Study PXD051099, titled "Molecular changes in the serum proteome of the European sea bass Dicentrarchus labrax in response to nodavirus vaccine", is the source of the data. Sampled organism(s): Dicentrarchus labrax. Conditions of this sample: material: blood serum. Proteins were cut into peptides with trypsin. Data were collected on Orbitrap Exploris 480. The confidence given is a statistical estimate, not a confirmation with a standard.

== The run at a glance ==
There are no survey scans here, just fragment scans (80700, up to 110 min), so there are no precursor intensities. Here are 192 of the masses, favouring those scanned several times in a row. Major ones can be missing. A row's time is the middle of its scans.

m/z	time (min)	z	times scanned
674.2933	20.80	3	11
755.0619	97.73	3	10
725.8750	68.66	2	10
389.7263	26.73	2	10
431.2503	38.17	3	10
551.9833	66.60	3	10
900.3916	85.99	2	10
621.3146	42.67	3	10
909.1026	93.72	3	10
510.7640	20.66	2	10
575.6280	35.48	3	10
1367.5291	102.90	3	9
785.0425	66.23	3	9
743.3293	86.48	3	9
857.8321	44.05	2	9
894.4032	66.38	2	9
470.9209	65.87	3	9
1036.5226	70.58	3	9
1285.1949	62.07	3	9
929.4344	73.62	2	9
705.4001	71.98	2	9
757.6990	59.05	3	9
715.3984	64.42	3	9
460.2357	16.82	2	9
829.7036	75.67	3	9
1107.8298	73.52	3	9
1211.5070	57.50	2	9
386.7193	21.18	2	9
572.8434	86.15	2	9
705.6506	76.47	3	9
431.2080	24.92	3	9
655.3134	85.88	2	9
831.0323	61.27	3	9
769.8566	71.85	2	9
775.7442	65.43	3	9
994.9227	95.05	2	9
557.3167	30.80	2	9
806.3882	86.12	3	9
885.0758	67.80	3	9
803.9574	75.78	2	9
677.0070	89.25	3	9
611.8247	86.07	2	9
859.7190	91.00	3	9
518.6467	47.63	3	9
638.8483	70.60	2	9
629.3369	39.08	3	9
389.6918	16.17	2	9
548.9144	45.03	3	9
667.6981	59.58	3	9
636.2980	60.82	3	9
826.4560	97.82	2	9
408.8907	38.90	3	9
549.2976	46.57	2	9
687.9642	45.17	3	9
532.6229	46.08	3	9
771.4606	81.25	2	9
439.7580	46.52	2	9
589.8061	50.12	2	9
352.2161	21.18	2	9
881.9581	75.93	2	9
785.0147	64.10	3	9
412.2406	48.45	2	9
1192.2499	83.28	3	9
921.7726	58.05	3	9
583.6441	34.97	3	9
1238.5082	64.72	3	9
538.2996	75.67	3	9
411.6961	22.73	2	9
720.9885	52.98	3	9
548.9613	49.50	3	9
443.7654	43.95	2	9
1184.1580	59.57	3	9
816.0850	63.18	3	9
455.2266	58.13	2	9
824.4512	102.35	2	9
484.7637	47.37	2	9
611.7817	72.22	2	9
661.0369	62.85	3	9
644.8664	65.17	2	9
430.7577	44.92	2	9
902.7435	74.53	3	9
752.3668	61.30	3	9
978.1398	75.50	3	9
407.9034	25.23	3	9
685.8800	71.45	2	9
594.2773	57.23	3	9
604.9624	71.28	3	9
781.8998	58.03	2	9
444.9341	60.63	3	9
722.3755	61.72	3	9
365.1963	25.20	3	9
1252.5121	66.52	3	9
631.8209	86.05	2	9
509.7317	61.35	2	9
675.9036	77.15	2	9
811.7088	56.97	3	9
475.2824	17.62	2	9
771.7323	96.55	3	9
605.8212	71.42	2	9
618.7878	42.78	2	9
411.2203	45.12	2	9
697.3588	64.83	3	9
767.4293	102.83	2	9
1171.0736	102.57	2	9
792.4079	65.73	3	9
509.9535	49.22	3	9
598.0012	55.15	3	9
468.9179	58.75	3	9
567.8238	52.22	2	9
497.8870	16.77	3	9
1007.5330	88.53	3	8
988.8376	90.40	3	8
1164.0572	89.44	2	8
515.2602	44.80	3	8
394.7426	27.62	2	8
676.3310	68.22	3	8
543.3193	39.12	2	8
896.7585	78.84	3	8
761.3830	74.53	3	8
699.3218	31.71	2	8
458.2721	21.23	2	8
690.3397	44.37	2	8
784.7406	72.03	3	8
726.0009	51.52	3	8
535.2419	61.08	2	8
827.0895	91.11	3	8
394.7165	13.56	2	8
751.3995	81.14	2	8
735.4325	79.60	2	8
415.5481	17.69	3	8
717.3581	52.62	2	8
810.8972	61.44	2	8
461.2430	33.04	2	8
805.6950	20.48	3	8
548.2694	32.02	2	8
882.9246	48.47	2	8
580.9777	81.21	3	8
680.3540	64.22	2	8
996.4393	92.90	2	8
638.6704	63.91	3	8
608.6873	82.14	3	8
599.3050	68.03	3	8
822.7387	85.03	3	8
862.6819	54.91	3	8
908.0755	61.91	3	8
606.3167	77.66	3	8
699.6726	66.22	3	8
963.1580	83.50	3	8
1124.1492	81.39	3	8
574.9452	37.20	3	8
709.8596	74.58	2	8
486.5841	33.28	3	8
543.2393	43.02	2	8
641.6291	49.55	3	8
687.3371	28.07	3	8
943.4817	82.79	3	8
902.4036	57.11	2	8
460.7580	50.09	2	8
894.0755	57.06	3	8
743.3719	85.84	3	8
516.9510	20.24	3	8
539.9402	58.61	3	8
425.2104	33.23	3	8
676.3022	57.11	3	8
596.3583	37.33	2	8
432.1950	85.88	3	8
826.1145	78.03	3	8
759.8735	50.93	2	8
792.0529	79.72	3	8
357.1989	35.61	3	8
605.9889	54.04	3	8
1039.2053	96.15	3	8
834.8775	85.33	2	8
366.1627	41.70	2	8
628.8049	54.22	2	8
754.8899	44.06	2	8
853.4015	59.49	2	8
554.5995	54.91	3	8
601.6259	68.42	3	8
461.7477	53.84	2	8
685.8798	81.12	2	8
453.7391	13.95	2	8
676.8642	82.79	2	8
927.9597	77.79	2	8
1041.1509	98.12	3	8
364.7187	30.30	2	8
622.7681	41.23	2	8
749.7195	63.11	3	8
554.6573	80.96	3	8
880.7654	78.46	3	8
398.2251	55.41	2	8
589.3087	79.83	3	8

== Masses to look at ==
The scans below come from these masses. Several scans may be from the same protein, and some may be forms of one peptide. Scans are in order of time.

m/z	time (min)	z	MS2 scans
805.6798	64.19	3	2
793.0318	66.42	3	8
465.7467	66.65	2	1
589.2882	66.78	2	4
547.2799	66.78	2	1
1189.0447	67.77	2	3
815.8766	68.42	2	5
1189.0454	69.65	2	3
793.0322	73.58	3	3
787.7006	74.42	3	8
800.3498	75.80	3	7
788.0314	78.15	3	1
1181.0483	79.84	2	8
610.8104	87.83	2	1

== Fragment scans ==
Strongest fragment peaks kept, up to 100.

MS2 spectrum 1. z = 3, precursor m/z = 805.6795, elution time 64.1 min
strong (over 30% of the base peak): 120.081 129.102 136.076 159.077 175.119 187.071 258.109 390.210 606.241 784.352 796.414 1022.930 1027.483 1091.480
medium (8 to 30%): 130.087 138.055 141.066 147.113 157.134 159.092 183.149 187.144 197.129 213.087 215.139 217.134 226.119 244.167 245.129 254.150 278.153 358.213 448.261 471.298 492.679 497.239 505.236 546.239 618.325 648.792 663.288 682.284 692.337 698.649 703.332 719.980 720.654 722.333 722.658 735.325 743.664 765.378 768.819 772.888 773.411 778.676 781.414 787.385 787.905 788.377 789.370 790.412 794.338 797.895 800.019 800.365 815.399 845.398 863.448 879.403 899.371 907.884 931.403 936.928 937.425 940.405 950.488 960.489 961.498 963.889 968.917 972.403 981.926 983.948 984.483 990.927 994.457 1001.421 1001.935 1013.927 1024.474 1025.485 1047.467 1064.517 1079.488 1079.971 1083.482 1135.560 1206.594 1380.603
Annotation: y(1) +R at 175.119 | y(4) +GSA at 390.210 | y(5) +D at 505.236 | y(6) +I at 618.325 | y(8) +NM[Oxidation] at 879.403 | y(10) +PD at 1091.480 | y(10)^2 at 546.239 | y(16)^2 at 907.884 | y(17)^2 +E at 972.403 | y(18)^2 +T at 1022.930 | y(19)^3 +L at 719.980 | y(20)^3 +A at 743.664 | b(2) +GE at 187.071 | b(3) +A at 258.109 | y(8)-64 at 815.399 | y(10)-64 at 1027.483 | y(16)-17^2 at 899.371 | y(17)-64^2 at 940.405 | y(17)-17^2 at 963.889 | y(18)-64^2 at 990.927 | y(18)-18^2 at 1013.927 | a(2) at 159.077 | precursor-64^3 at 784.352
Match: GEALTEETDVQLPDNM[Oxidation]IDGSAR, carrying a calcium ion in place of two protons (+37.947 Da) at an undetermined site
Estimated confidence: good
Other possibilities: n/a
From: Alpha-2-macroglobulin (LOC127362165, A0A8P4G730)

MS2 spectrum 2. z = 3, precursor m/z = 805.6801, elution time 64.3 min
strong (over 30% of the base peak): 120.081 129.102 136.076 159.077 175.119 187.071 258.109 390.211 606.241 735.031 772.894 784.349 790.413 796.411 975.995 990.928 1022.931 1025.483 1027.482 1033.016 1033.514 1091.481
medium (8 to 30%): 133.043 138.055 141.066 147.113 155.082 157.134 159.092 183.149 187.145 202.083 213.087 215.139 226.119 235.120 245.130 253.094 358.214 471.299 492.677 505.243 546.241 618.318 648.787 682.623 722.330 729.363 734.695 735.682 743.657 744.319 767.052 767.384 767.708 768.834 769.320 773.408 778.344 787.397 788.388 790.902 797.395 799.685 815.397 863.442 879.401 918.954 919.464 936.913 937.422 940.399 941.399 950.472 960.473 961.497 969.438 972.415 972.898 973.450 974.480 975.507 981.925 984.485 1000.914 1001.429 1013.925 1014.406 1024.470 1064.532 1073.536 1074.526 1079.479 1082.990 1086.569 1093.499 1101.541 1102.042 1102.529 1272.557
Annotation: y(1) +R at 175.119 | y(4) +GSA at 390.211 | y(5) +D at 505.243 | y(6) +I at 618.318 | y(8) +NM[Oxidation] at 879.401 | y(10) +PD at 1091.481 | y(10)^2 at 546.241 | y(17)^2 at 972.415 | y(18)^2 +T at 1022.931 | y(19)^2 +L at 1079.479 | y(20)^3 +A at 743.657 | b(2) +GE at 187.071 | b(3) +A at 258.109 | y(10)-64 at 1027.482 | y(15)-18^2 at 815.397 | y(17)-64^2 at 940.399 | y(18)-64^2 at 990.928 | y(18)-18^2 at 1013.925 | y(18)-17^2 at 1014.406 | a(2) at 159.077 | precursor-64^3 at 784.349 | precursor-18^3 at 799.685
Match: GEALTEETDVQLPDNM[Oxidation]IDGSAR with a calcium ion in place of two protons (+37.947 Da); the site is not settled
Estimated confidence: tentative
Other possibilities: n/a
From: Alpha-2-macroglobulin (LOC127362165, A0A8P4G730), if the peptide is right

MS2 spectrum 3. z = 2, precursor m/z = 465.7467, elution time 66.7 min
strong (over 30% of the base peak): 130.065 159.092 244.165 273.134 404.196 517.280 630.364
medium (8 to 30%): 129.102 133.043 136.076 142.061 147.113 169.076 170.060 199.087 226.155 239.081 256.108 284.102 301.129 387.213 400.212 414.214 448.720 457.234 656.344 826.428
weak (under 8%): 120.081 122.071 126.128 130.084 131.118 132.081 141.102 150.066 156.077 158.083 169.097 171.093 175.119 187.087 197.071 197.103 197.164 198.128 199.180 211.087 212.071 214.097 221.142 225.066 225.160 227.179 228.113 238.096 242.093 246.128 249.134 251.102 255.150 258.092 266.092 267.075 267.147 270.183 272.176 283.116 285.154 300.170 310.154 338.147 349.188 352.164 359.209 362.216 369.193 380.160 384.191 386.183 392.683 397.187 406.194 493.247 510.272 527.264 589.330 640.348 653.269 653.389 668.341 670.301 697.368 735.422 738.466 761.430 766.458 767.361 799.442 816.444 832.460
Annotation: y(1) +K at 147.113 | y(2) +P at 244.165 | y(3) +C[Carbamidomethyl] at 404.196 | y(4) +L at 517.280 | y(5) +L at 630.364 | y(6) +W at 816.444 | b(2) +NW at 301.129 | b(3) +L at 414.214 | y(1)-18 at 129.102 | y(1)-17 at 130.084 | y(2)-18 at 226.155 | y(3)-18 at 386.183 | y(6)-17^2 at 400.212 | b(2)-18 at 283.116 | b(2)-17 at 284.102 | b(3)-17 at 397.187 | b(4)-17 at 510.272 | b(5)-17 at 670.301 | b(6)-17 at 767.361 | a(2) at 273.134 | precursor-17^2 at 457.234 | C[Carbamidomethyl]P internal at 258.092 | WL-28 internal at 272.176 | WL internal at 300.170 | C(cam) immonium at 133.043 | W immonium at 159.092
Match: NWLLC[Carbamidomethyl]PK
Estimated confidence: firm
Other possibilities: n/a
From: Alpha-2-macroglobulin (LOC127362165, A0A8P4G730)

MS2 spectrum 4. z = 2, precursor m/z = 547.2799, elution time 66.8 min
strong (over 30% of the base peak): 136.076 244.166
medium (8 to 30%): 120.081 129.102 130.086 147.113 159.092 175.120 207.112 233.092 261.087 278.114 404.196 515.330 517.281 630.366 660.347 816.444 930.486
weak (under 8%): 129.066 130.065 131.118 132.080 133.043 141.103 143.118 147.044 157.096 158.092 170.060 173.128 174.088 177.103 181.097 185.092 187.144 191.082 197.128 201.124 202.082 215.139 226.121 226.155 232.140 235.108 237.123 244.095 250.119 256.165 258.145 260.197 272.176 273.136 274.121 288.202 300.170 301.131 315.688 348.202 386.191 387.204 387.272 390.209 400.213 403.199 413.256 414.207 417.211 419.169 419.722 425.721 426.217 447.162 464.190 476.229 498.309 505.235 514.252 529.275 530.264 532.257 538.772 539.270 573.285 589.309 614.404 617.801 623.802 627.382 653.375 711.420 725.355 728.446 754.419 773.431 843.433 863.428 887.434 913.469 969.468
Relative to scan 3, this peptide measures about 163.07 Da heavier. The peaks in common include that scan's y(1), y(2), y(3), y(4), y(5) and y(6). Moved by the same mass: scan 3's b(2) to 464.190 (b(3) here).
Annotation: y(1) +K at 147.113 | y(2) +P at 244.166 | y(3) +C[Carbamidomethyl] at 404.196 | y(4) +L at 517.281 | y(5) +L at 630.366 | y(5)^2 at 315.688 | y(6) +W at 816.444 | y(7) +N at 930.486 | b(2) +YN at 278.114 | b(3) +W at 464.190 | y(1)-18 at 129.102 | y(1)-17 at 130.086 | y(2)-18 at 226.155 | y(6)-17^2 at 400.213 | y(7)-17 at 913.469 | b(2)-17 at 261.087 | b(3)-17 at 447.162 | a(2) at 250.119 | WL-28 internal at 272.176 | NW-28 internal at 273.136 | LC[Carbamidomethyl] internal at 274.121 | WL internal at 300.170 | NW internal at 301.131 | LLC[Carbamidomethyl] internal at 387.204 | WLL internal at 413.256 | WLLC[Carbamidomethyl] internal at 573.285 | C(cam) immonium at 133.043 | Y immonium at 136.076 | W immonium at 159.092
Match: YNWLLC[Carbamidomethyl]PK
Estimated confidence: firm
Other possibilities: n/a
From: Alpha-2-macroglobulin (LOC127362165, A0A8P4G730)

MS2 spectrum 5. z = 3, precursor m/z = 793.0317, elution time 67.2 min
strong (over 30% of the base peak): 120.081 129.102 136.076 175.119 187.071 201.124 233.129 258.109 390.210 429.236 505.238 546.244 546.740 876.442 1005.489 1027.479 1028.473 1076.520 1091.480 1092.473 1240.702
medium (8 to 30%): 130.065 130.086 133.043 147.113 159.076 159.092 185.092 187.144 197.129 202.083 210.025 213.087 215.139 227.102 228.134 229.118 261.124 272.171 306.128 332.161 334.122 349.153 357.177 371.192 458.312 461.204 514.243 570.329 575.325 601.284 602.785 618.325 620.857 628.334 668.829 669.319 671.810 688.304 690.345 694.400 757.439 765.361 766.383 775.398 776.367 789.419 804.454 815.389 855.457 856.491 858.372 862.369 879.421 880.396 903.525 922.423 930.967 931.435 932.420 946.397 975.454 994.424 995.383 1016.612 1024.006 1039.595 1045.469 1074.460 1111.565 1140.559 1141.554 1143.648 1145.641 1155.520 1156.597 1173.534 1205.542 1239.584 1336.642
Against scan 1, this peptide measures about 37.94 Da lighter. The peaks in common include scan 1's b(2), b(3), y(1), y(4), y(5), y(6), y(10) and y(10)^2.
Annotation: y(1) +R at 175.119 | y(4) +GSA at 390.210 | y(5) +D at 505.238 | y(6) +I at 618.325 | y(7) +M[Oxidation] at 765.361 | y(9) +DN at 994.424 | y(10) +P at 1091.480 | y(10)^2 at 546.244 | y(11)^2 +L at 602.785 | b(2) +GE at 187.071 | b(3) +A at 258.109 | b(4) +L at 371.192 | b(6) +TE at 601.284 | b(9) +ETD at 946.397 | b(10) +V at 1045.469 | b(11) +Q at 1173.534 | y(8)-17 at 862.369 | y(10)-64 at 1027.479 | y(10)-17 at 1074.460 | y(10)-64^2 at 514.243 | y(11)-64 at 1140.559 | y(15)-18^2 at 815.389 | y(16)-17^2 at 880.396 | b(11)-18 at 1155.520 | a(2) at 159.076 | y(11)-64+i at 1141.554
Match: GEALTEETDVQLPDNM[Oxidation]IDGSAR
Estimated confidence: firm
Other possibilities: n/a
From: Alpha-2-macroglobulin (LOC127362165, A0A8P4G730)
Further peaks fit a co-eluting peptide: VEQLKQELAPYAESVDSEALR, 3+, precursor 792.41. Ions: b(2) at 229.118 | b(3) at 357.177 | y(6) at 690.345 | b(7) at 855.457 | y(8) at 876.442 | y(9) at 1005.489 | y(10) at 1076.520 | y(11) at 1239.584 | y(12) at 1336.642

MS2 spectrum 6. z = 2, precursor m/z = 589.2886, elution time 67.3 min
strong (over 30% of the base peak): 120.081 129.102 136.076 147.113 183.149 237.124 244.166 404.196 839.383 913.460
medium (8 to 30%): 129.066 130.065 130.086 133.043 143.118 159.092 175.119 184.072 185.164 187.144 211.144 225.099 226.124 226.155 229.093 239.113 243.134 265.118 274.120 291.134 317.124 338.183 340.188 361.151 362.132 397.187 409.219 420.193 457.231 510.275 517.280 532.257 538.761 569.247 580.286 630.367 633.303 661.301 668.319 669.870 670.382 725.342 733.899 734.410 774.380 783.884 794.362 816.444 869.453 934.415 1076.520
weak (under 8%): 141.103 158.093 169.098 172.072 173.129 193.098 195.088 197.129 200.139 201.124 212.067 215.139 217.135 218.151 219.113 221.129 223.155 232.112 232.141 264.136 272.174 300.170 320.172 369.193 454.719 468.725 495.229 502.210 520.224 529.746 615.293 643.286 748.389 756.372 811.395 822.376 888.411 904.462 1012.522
Compared with scan 4, this peptide measures about 84.02 Da heavier. Shared peaks include that scan's y(1), y(2), y(3), y(4), y(5) and y(6). Shifted by that mass: scan 4's b(2) to 362.132 (b(3) here).
Annotation: y(1) +K at 147.113 | y(2) +P at 244.166 | y(3) +C[Carbamidomethyl] at 404.196 | y(4) +L at 517.280 | y(5) +L at 630.367 | y(6) +W at 816.444 | y(7) +N[Ammonia-loss] at 913.460 | y(7)^2 at 457.231 | y(8) +Y at 1076.520 | y(8)^2 at 538.761 | b(2) +TY at 265.118 | b(3) +N[Ammonia-loss] at 362.132 | b(5) +WL at 661.301 | b(6) +L at 774.380 | b(7) +C[Carbamidomethyl] at 934.415 | y(1)-18 at 129.102 | y(1)-17 at 130.086 | y(2)-18 at 226.155 | b(5)-18 at 643.286 | b(6)-18 at 756.372 | a(2) at 237.124 | a(5) at 633.303 | precursor-18^2 at 580.286 | N[Ammonia-loss]WL internal at 397.187 | N[Ammonia-loss]WLL internal at 510.275 | C(cam) immonium at 133.043 | Y immonium at 136.076 | W immonium at 159.092
Match: TYN[Ammonia-loss]WLLC[Carbamidomethyl]PK
Estimated confidence: good
Other possibilities: n/a
From: Alpha-2-macroglobulin (LOC127362165, A0A8P4G730)

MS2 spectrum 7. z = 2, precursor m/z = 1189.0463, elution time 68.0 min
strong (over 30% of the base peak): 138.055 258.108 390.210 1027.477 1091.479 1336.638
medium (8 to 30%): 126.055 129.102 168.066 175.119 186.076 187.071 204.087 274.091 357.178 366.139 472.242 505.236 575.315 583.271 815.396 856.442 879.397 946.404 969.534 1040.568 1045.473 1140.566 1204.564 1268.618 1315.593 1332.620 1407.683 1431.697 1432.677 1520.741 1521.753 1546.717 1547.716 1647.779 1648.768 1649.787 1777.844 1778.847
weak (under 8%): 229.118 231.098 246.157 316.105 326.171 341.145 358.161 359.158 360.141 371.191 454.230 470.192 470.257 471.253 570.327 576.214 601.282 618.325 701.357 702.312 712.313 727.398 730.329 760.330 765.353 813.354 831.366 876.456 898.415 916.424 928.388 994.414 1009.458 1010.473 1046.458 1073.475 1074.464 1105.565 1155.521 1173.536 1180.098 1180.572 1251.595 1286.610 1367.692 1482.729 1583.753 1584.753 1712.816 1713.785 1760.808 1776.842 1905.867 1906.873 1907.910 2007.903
Same neutral mass as scan 5, at another charge. Recurring here: scan 5's b(11), y(1), y(4), y(5), y(6), y(7), y(9) and y(10).
Annotation: y(1) +R at 175.119 | y(2) +A at 246.157 | y(4) +GS at 390.210 | y(5) +D at 505.236 | y(6) +I at 618.325 | y(7) +M[Oxidation] at 765.353 | y(8) +N at 879.397 | y(9) +D at 994.414 | y(10) +P at 1091.479 | y(11) +L at 1204.564 | y(12) +Q at 1332.620 | y(13) +V at 1431.697 | y(14) +D at 1546.717 | y(15) +T at 1647.779 | y(16) +E at 1776.842 | y(17) +E at 1905.867 | b(2) +GE at 187.071 | b(3) +A at 258.108 | b(4) +L at 371.191 | b(5) +T at 472.242 | b(6) +E at 601.282 | b(7) +E at 730.329 | b(8) +T at 831.366 | b(9) +D at 946.404 | b(10) +V at 1045.473 | b(11) +Q at 1173.536 | b(12) +L at 1286.610 | y(7)-64 at 701.357 | y(10)-18 at 1073.475 | y(10)-17 at 1074.464 | y(11)-64 at 1140.566 | y(12)-17 at 1315.593 | y(13)-64 at 1367.692 | y(15)-18^2 at 815.396 | y(16)-64 at 1712.816 | b(5)-18 at 454.230 | b(6)-18 at 583.271 | b(7)-18 at 712.313 | b(8)-18 at 813.354 | b(9)-18 at 928.388 | b(10)-18 at 1027.477 | b(11)-18 at 1155.521 | b(12)-18 at 1268.618 | ID internal at 229.118 | TE internal at 231.098 | LPD internal at 326.171 | TEE internal at 360.141 | y(14)+i at 1547.716 | y(15)+i at 1648.768 | y(16)+i at 1777.844 | y(16)+2i at 1778.847 | y(17)+i at 1906.873
Match: GEALTEETDVQLPDNM[Oxidation]IDGSAR
Estimated confidence: firm
Other possibilities: n/a
From: Alpha-2-macroglobulin (LOC127362165, A0A8P4G730)

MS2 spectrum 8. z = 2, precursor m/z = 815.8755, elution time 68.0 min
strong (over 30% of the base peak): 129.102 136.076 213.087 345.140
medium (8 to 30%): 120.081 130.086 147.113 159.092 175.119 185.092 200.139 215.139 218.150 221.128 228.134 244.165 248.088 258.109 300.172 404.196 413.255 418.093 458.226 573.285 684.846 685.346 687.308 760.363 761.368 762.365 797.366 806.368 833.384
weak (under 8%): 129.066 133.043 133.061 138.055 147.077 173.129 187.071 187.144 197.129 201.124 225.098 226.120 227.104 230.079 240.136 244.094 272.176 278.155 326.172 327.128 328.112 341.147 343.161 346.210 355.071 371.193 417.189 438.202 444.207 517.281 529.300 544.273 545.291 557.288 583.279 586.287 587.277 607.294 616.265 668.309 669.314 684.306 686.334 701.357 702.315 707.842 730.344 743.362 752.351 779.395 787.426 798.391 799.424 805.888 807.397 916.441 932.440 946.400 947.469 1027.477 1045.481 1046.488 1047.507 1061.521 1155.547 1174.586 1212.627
Compared with scan 5, this peptide measures about 746.34 Da lighter. Shared peaks include scan 5's b(2), b(3), b(4), b(9) and b(10). Shifted by that mass: that scan's y(9) to 248.088 (y(2) here), y(10) to 345.140 (y(3) here).
Annotation: y(1) +N at 133.061 | y(2) +D at 248.088 | y(3) +P at 345.140 | y(4) +L at 458.226 | y(5) +Q at 586.287 | y(6) +V at 685.346 | b(2) +GE at 187.071 | b(3) +A at 258.109 | b(4) +L at 371.193 | b(9) at 946.400 | b(10) +V at 1045.481 | y(2)-18 at 230.079 | y(3)-18 at 327.128 | y(3)-17 at 328.112 | b(6)-18 at 583.279 | LPD internal at 326.172 | DVQ internal at 343.161 | TDVQ internal at 444.207
Match: GEALTEETDVQLPDN
Estimated confidence: firm
Other possibilities: n/a
From: Alpha-2-macroglobulin (LOC127362165, A0A8P4G730)

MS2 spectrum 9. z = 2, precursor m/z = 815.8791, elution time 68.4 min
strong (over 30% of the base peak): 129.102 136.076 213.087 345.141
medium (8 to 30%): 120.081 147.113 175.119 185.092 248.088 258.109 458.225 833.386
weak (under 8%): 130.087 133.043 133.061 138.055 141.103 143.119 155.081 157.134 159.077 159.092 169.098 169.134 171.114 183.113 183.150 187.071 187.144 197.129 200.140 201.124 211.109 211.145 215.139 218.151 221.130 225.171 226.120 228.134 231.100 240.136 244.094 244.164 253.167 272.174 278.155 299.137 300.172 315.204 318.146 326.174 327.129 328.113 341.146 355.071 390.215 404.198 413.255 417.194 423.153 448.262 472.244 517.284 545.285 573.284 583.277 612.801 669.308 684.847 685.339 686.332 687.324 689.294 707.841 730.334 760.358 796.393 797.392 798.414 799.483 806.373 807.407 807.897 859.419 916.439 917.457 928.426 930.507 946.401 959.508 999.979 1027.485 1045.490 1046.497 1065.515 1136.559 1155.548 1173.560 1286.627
Same precursor as scan 8 and at about the same time. The peaks in common include that scan's b(2), b(3), b(9), y(1), y(2), y(3) and y(4).
Annotation: y(1) +N at 133.061 | y(2) +D at 248.088 | y(3) +P at 345.141 | y(4) +L at 458.225 | b(2) +GE at 187.071 | b(3) +A at 258.109 | b(5) +LT at 472.244 | b(7) +EE at 730.334 | b(9) +TD at 946.401 | b(12) +VQL at 1286.627 | y(3)-18 at 327.129 | y(3)-17 at 328.113 | b(6)-18 at 583.277 | a(2) at 159.077 | LPD internal at 326.174
Match: GEALTEETDVQLPDN
Estimated confidence: firm
Other possibilities: n/a
From: Alpha-2-macroglobulin (LOC127362165, A0A8P4G730)

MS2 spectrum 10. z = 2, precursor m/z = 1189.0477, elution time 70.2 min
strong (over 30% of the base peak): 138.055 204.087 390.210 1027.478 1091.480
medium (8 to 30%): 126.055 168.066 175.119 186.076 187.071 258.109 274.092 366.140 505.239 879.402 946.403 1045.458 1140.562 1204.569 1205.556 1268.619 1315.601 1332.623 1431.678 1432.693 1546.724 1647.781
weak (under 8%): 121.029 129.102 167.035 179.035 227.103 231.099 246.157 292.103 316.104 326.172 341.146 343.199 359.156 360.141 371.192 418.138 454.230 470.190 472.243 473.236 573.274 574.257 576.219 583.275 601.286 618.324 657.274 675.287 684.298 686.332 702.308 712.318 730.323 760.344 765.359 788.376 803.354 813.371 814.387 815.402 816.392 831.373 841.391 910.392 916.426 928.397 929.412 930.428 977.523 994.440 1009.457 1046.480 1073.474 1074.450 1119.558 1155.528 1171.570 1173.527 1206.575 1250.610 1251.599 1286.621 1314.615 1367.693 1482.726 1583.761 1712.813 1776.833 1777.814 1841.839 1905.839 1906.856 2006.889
The same precursor as scan 7, but 2 min later. Recurring here: that scan's y(10), y(11), y(12), y(13), y(14), y(15), y(16) and y(17).
Annotation: y(1) +R at 175.119 | y(2) +A at 246.157 | y(4) +GS at 390.210 | y(5) +D at 505.239 | y(6) +I at 618.324 | y(7) +M[Oxidation] at 765.359 | y(8) +N at 879.402 | y(9) +D at 994.440 | y(10) +P at 1091.480 | y(11) +L at 1204.569 | y(12) +Q at 1332.623 | y(13) +V at 1431.678 | y(14) +D at 1546.724 | y(15) +T at 1647.781 | y(16) +E at 1776.833 | y(17) +E at 1905.839 | y(18) +T at 2006.889 | b(2) +GE at 187.071 | b(3) +A at 258.109 | b(4) +L at 371.192 | b(5) +T at 472.243 | b(6) +E at 601.286 | b(7) +E at 730.323 | b(8) +T at 831.373 | b(9) +D at 946.403 | b(10) +V at 1045.458 | b(11) +Q at 1173.527 | b(12) +L at 1286.621 | y(8)-64 at 815.402 | y(9)-64 at 930.428 | y(10)-18 at 1073.474 | y(10)-17 at 1074.450 | y(11)-64 at 1140.562 | y(12)-18 at 1314.615 | y(12)-17 at 1315.601 | y(13)-64 at 1367.693 | y(14)-64 at 1482.726 | y(15)-64 at 1583.761 | y(16)-64 at 1712.813 | b(5)-18 at 454.230 | b(6)-18 at 583.275 | b(7)-18 at 712.318 | b(8)-18 at 813.371 | b(9)-18 at 928.397 | b(10)-18 at 1027.478 | b(11)-18 at 1155.528 | b(12)-18 at 1268.619 | a(4) at 343.199 | TE internal at 231.099 | LPD internal at 326.172 | TEE internal at 360.141 | y(13)+i at 1432.693 | y(17)+i at 1906.856
Match: GEALTEETDVQLPDNM[Oxidation]IDGSAR
Estimated confidence: firm
Other possibilities: n/a
From: Alpha-2-macroglobulin (LOC127362165, A0A8P4G730)

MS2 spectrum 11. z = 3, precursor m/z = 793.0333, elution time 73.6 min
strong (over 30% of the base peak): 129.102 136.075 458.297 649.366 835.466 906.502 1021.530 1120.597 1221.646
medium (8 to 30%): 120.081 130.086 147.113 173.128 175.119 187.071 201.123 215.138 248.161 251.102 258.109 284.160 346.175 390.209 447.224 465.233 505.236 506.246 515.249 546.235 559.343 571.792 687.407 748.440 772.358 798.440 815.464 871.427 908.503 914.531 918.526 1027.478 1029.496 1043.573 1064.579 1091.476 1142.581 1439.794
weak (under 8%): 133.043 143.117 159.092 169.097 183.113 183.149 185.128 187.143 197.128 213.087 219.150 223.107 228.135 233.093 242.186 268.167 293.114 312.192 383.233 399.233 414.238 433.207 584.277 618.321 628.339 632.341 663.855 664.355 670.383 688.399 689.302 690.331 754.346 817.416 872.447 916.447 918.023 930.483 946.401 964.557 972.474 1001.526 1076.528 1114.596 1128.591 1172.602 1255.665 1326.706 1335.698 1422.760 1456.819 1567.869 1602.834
The same neutral mass as scan 7, in a different charge state, but 6 min later. Recurring here: scan 7's b(2), b(3), b(9), y(1), y(4), y(5), y(6) and y(10).
Annotation: y(1) +R at 175.119 | y(4) +GSA at 390.209 | y(5) +D at 505.236 | y(6) +I at 618.321 | y(10) at 1091.476 | b(2) +GE at 187.071 | b(3) +A at 258.109 | b(9) at 946.401 | y(10)-64 at 1027.478
Match: GEALTEETDVQLPDNM[Oxidation]IDGSAR
Estimated confidence: good
Other possibilities: n/a
From: Alpha-2-macroglobulin (LOC127362165, A0A8P4G730)
Further peaks fit a co-eluting peptide: YSITVDASVPYTIR, 2+, precursor 792.91. Ions: b(2) at 251.102 | b(4) at 465.233 | y(5) at 649.366 | y(7) at 835.466 | y(8) at 906.502 | y(9) at 1021.530 | y(10) at 1120.597 | y(11) at 1221.646

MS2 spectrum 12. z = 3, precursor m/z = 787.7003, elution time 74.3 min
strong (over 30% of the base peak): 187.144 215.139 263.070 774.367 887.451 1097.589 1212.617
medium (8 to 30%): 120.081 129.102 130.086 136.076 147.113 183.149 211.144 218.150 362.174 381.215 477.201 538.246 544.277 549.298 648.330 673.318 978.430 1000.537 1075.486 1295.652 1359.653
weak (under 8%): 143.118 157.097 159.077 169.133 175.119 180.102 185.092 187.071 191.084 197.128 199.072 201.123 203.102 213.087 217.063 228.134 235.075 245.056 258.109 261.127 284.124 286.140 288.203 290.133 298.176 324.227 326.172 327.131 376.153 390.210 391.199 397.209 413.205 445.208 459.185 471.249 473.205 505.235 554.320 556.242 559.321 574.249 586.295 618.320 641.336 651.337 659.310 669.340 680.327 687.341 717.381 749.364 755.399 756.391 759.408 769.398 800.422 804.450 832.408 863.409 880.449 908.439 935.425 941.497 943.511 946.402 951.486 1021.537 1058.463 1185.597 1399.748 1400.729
Against scan 5, this peptide measures about 15.99 Da lighter. Recurring here: that scan's b(2), b(3), b(9), y(1), y(4), y(5) and y(6). Moved by the same mass, divided by the ion's charge: scan 5's y(7) to 749.364, y(9) to 978.430, y(10) to 1075.486, y(10)^2 to 538.246.
Annotation: y(1) +R at 175.119 | y(4) +GSA at 390.210 | y(5) +D at 505.235 | y(6) +I at 618.320 | y(7) +M at 749.364 | y(8) +N at 863.409 | y(9) +D at 978.430 | y(10) +P at 1075.486 | y(10)^2 at 538.246 | b(2) +GE at 187.071 | b(3) +A at 258.109 | b(9) at 946.402 | y(10)-17 at 1058.463 | a(2) at 159.077
Match: GEALTEETDVQLPDNMIDGSAR
Estimated confidence: good
Other possibilities: n/a
From: Alpha-2-macroglobulin (LOC127362165, A0A8P4G730)
Further peaks fit a co-eluting peptide: TLM[Oxidation]DPIITEYYAK, 2+, precursor 787.39. Ions: y(1) at 147.113 | b(2) at 215.139 | y(2) at 218.150 | b(3) at 362.174 | y(3) at 381.215 | b(4) at 477.201 | y(4) at 544.277 | y(5) at 673.318 | b(6) at 687.341 | y(6) at 774.367 | b(7) at 800.422 | y(7) at 887.451 | y(8) at 1000.537 | y(9) at 1097.589 | y(10) at 1212.617 | y(11) at 1359.653

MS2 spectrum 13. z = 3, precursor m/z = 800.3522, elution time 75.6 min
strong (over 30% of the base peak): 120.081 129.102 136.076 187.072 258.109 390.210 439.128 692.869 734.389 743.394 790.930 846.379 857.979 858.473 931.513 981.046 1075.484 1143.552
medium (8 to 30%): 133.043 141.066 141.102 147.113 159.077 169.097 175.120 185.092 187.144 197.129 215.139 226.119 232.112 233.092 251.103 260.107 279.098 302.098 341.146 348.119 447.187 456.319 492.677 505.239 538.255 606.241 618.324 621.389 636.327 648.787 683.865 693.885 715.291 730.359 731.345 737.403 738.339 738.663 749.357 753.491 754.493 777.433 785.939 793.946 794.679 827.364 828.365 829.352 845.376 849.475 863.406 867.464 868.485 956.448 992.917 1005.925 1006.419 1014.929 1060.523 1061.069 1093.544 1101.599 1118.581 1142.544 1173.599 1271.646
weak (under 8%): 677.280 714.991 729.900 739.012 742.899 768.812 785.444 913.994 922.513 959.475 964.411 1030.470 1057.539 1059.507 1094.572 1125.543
Compared with scan 12, this peptide measures about 37.96 Da heavier. Shared peaks include scan 12's b(3), y(1), y(4), y(5), y(6), y(7), y(8) and y(10).
Annotation: y(1) +R at 175.120 | y(4) +GSA at 390.210 | y(5) +D at 505.239 | y(6) +I at 618.324 | y(7) +M at 749.357 | y(8) +N at 863.406 | y(10) +PD at 1075.484 | y(17)^2 at 964.411 | y(18)^2 +T at 1014.929 | b(2) +GE at 187.072 | b(3) +A at 258.109 | y(7)-18 at 731.345 | y(8)-17 at 846.379 | y(18)-18^2 at 1005.925 | y(18)-17^2 at 1006.419 | a(2) at 159.077 | precursor-17^3 at 794.679
Match: GEALTEETDVQLPDNMIDGSAR with a potassium ion in place of a proton (+37.956 Da) (unlocalised)
Estimated confidence: good
Other possibilities: n/a
From: Alpha-2-macroglobulin (LOC127362165, A0A8P4G730)

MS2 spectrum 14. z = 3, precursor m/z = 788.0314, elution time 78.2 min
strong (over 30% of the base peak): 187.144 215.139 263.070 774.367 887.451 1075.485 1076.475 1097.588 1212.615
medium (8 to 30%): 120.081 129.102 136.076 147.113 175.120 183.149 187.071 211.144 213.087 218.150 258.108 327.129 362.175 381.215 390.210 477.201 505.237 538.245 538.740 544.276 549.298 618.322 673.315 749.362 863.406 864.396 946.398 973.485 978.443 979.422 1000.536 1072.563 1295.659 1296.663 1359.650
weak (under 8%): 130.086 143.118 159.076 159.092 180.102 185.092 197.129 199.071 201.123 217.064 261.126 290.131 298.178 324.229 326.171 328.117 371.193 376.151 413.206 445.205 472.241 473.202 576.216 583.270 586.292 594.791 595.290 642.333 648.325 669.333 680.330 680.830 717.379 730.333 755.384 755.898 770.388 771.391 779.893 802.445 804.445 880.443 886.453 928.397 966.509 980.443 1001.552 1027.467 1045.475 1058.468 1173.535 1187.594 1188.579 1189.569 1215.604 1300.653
Compared with scan 12, the neutral mass is about 0.99 Da heavier. The peaks in common include that scan's b(2), b(3), b(9), y(1), y(4), y(5), y(6) and y(7). Moved by the same mass, divided by the ion's charge: scan 12's y(8) to 864.396, y(9) to 979.422, y(10) to 1076.475, y(10)^2 to 538.740.
Annotation: y(1) +R at 175.120 | y(4) +GSA at 390.210 | y(5) +D at 505.237 | y(6) +I at 618.322 | y(7) +M at 749.362 | y(8) +N[Deamidated] at 864.396 | y(9) +D at 979.422 | y(10) +P at 1076.475 | y(10)^2 at 538.740 | y(11) +L at 1189.569 | y(11)^2 at 595.290 | b(2) +GE at 187.071 | b(3) +A at 258.108 | b(4) +L at 371.193 | b(5) +T at 472.241 | b(7) +EE at 730.333 | b(9) +TD at 946.398 | b(10) +V at 1045.475 | b(11) +Q at 1173.535 | y(10)-18 at 1058.468 | b(6)-18 at 583.270 | b(9)-18 at 928.397 | b(10)-18 at 1027.467 | a(2) at 159.076 | LPD internal at 326.171 | PDN[Deamidated] internal at 328.117
Match: GEALTEETDVQLPDN[Deamidated]MIDGSAR
Estimated confidence: good
Other possibilities: n/a
From: Alpha-2-macroglobulin (LOC127362165, A0A8P4G730)

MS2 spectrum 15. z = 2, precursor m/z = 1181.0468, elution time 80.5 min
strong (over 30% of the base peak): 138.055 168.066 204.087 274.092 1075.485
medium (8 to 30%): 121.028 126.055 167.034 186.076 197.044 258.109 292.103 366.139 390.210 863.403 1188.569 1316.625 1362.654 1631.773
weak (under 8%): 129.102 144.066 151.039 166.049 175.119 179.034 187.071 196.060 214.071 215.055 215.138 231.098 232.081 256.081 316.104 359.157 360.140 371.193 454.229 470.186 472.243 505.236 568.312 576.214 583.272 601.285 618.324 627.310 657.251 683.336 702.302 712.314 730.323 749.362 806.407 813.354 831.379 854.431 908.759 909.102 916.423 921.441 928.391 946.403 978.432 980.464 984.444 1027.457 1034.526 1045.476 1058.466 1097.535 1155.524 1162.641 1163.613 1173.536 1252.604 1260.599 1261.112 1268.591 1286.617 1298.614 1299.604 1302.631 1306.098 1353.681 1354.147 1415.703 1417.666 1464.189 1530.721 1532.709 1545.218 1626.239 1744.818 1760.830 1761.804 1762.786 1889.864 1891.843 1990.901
Same neutral mass as scan 12, in a different charge state, but 6 min later. Recurring here: scan 12's y(1), y(4), y(5), y(6), y(7), y(8), y(9) and y(10).
Annotation: y(1) +R at 175.119 | y(4) +GSA at 390.210 | y(5) +D at 505.236 | y(6) +I at 618.324 | y(7) +M at 749.362 | y(8) +N at 863.403 | y(9) +D at 978.432 | y(10) +P at 1075.485 | y(11) +L at 1188.569 | y(12) +Q at 1316.625 | y(13) +V at 1415.703 | y(14) +D at 1530.721 | y(15) +T at 1631.773 | y(16) +E at 1760.830 | y(17) +E at 1889.864 | y(18) +T at 1990.901 | b(2) +GE at 187.071 | b(3) +A at 258.109 | b(4) +L at 371.193 | b(5) +T at 472.243 | b(6) +E at 601.285 | b(7) +E at 730.323 | b(8) +T at 831.379 | b(9) +D at 946.403 | b(10) +V at 1045.476 | b(11) +Q at 1173.536 | b(12) +L at 1286.617 | y(10)-17 at 1058.466 | y(12)-18 at 1298.614 | y(12)-17 at 1299.604 | b(5)-18 at 454.229 | b(6)-18 at 583.272 | b(7)-18 at 712.314 | b(8)-18 at 813.354 | b(9)-18 at 928.391 | b(10)-18 at 1027.457 | b(11)-18 at 1155.524 | b(12)-18 at 1268.591 | TEE internal at 360.140
Match: GEALTEETDVQLPDNMIDGSAR
Estimated confidence: firm
Other possibilities: n/a
From: Alpha-2-macroglobulin (LOC127362165, A0A8P4G730)

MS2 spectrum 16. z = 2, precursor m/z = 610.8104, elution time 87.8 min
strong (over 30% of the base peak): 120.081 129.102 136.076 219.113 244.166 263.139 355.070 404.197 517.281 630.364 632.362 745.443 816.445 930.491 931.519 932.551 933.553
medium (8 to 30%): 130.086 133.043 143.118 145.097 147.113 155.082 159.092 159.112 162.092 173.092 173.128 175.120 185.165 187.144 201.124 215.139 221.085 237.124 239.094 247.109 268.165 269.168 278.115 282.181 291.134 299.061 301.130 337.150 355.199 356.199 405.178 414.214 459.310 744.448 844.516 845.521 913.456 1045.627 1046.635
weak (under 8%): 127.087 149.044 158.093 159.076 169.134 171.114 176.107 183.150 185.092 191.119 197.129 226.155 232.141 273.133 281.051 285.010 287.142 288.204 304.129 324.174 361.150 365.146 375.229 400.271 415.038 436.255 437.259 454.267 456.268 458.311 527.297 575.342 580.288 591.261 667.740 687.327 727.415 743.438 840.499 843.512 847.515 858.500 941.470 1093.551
Compared with scan 6, this peptide measures about 43.04 Da heavier. Recurring here: that scan's y(1), y(2), y(3), y(4), y(5) and y(6). Moved by the same mass: scan 6's b(3) to 405.178.
Annotation: y(1) +K at 147.113 | y(2) +P at 244.166 | y(3) +C[Carbamidomethyl] at 404.197 | y(4) +L at 517.281 | y(5) +L at 630.364 | y(6) +W at 816.445 | y(7) +N at 930.491 | y(8) +Y at 1093.551 | b(2) +[Delta:H(2)C(2)]-TY at 291.134 | b(3) +N at 405.178 | b(4) +W at 591.261 | y(1)-18 at 129.102 | y(1)-17 at 130.086 | y(2)-18 at 226.155 | y(7)-17 at 913.456 | a(2) at 263.139 | NWL internal at 414.214 | NWLL internal at 527.297 | C(cam) immonium at 133.043 | Y immonium at 136.076 | W immonium at 159.092
Match: [Delta:H(2)C(2)]-TYNWLLC[Carbamidomethyl]PK
Estimated confidence: fair
Other possibilities: n/a
From: Alpha-2-macroglobulin (LOC127362165, A0A8P4G730), if the peptide is right

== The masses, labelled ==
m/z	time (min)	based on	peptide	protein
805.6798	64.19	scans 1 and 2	GEALTEETDVQLPDNM[Oxidation]IDGSAR + a calcium ion in place of two protons (+37.947 Da) (site open)	Alpha-2-macroglobulin (A0A8P4G730)
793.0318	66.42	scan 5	GEALTEETDVQLPDNM[Oxidation]IDGSAR	Alpha-2-macroglobulin (A0A8P4G730)
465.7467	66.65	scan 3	NWLLC[Carbamidomethyl]PK	Alpha-2-macroglobulin (A0A8P4G730)
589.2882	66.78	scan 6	TYN[Ammonia-loss]WLLC[Carbamidomethyl]PK	Alpha-2-macroglobulin (A0A8P4G730)
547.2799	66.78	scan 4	YNWLLC[Carbamidomethyl]PK	Alpha-2-macroglobulin (A0A8P4G730)
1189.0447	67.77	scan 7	GEALTEETDVQLPDNM[Oxidation]IDGSAR	Alpha-2-macroglobulin (A0A8P4G730)
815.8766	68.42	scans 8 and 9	GEALTEETDVQLPDN	Alpha-2-macroglobulin (A0A8P4G730)
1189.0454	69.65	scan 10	GEALTEETDVQLPDNM[Oxidation]IDGSAR	Alpha-2-macroglobulin (A0A8P4G730)
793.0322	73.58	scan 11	GEALTEETDVQLPDNM[Oxidation]IDGSAR	Alpha-2-macroglobulin (A0A8P4G730)
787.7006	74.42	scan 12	GEALTEETDVQLPDNMIDGSAR	Alpha-2-macroglobulin (A0A8P4G730)
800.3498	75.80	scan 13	GEALTEETDVQLPDNMIDGSAR, carrying a potassium ion in place of a proton (+37.956 Da) at an undetermined site	Alpha-2-macroglobulin (A0A8P4G730)
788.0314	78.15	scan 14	GEALTEETDVQLPDN[Deamidated]MIDGSAR	Alpha-2-macroglobulin (A0A8P4G730)
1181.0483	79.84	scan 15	GEALTEETDVQLPDNMIDGSAR	Alpha-2-macroglobulin (A0A8P4G730)
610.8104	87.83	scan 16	[Delta:H(2)C(2)]-TYNWLLC[Carbamidomethyl]PK (uncertain)	Alpha-2-macroglobulin (A0A8P4G730), if the peptide is right

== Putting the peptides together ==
- Scans 1, 3, 4, 5, 6, 7, 8, 9, 10, 11, 12, 13, 14 and 15: 5 peptides of Alpha-2-macroglobulin (LOC127362165, A0A8P4G730). These scans cover residues 929-959 of its 1460 residues. Scans 2 and 16 may belong here too.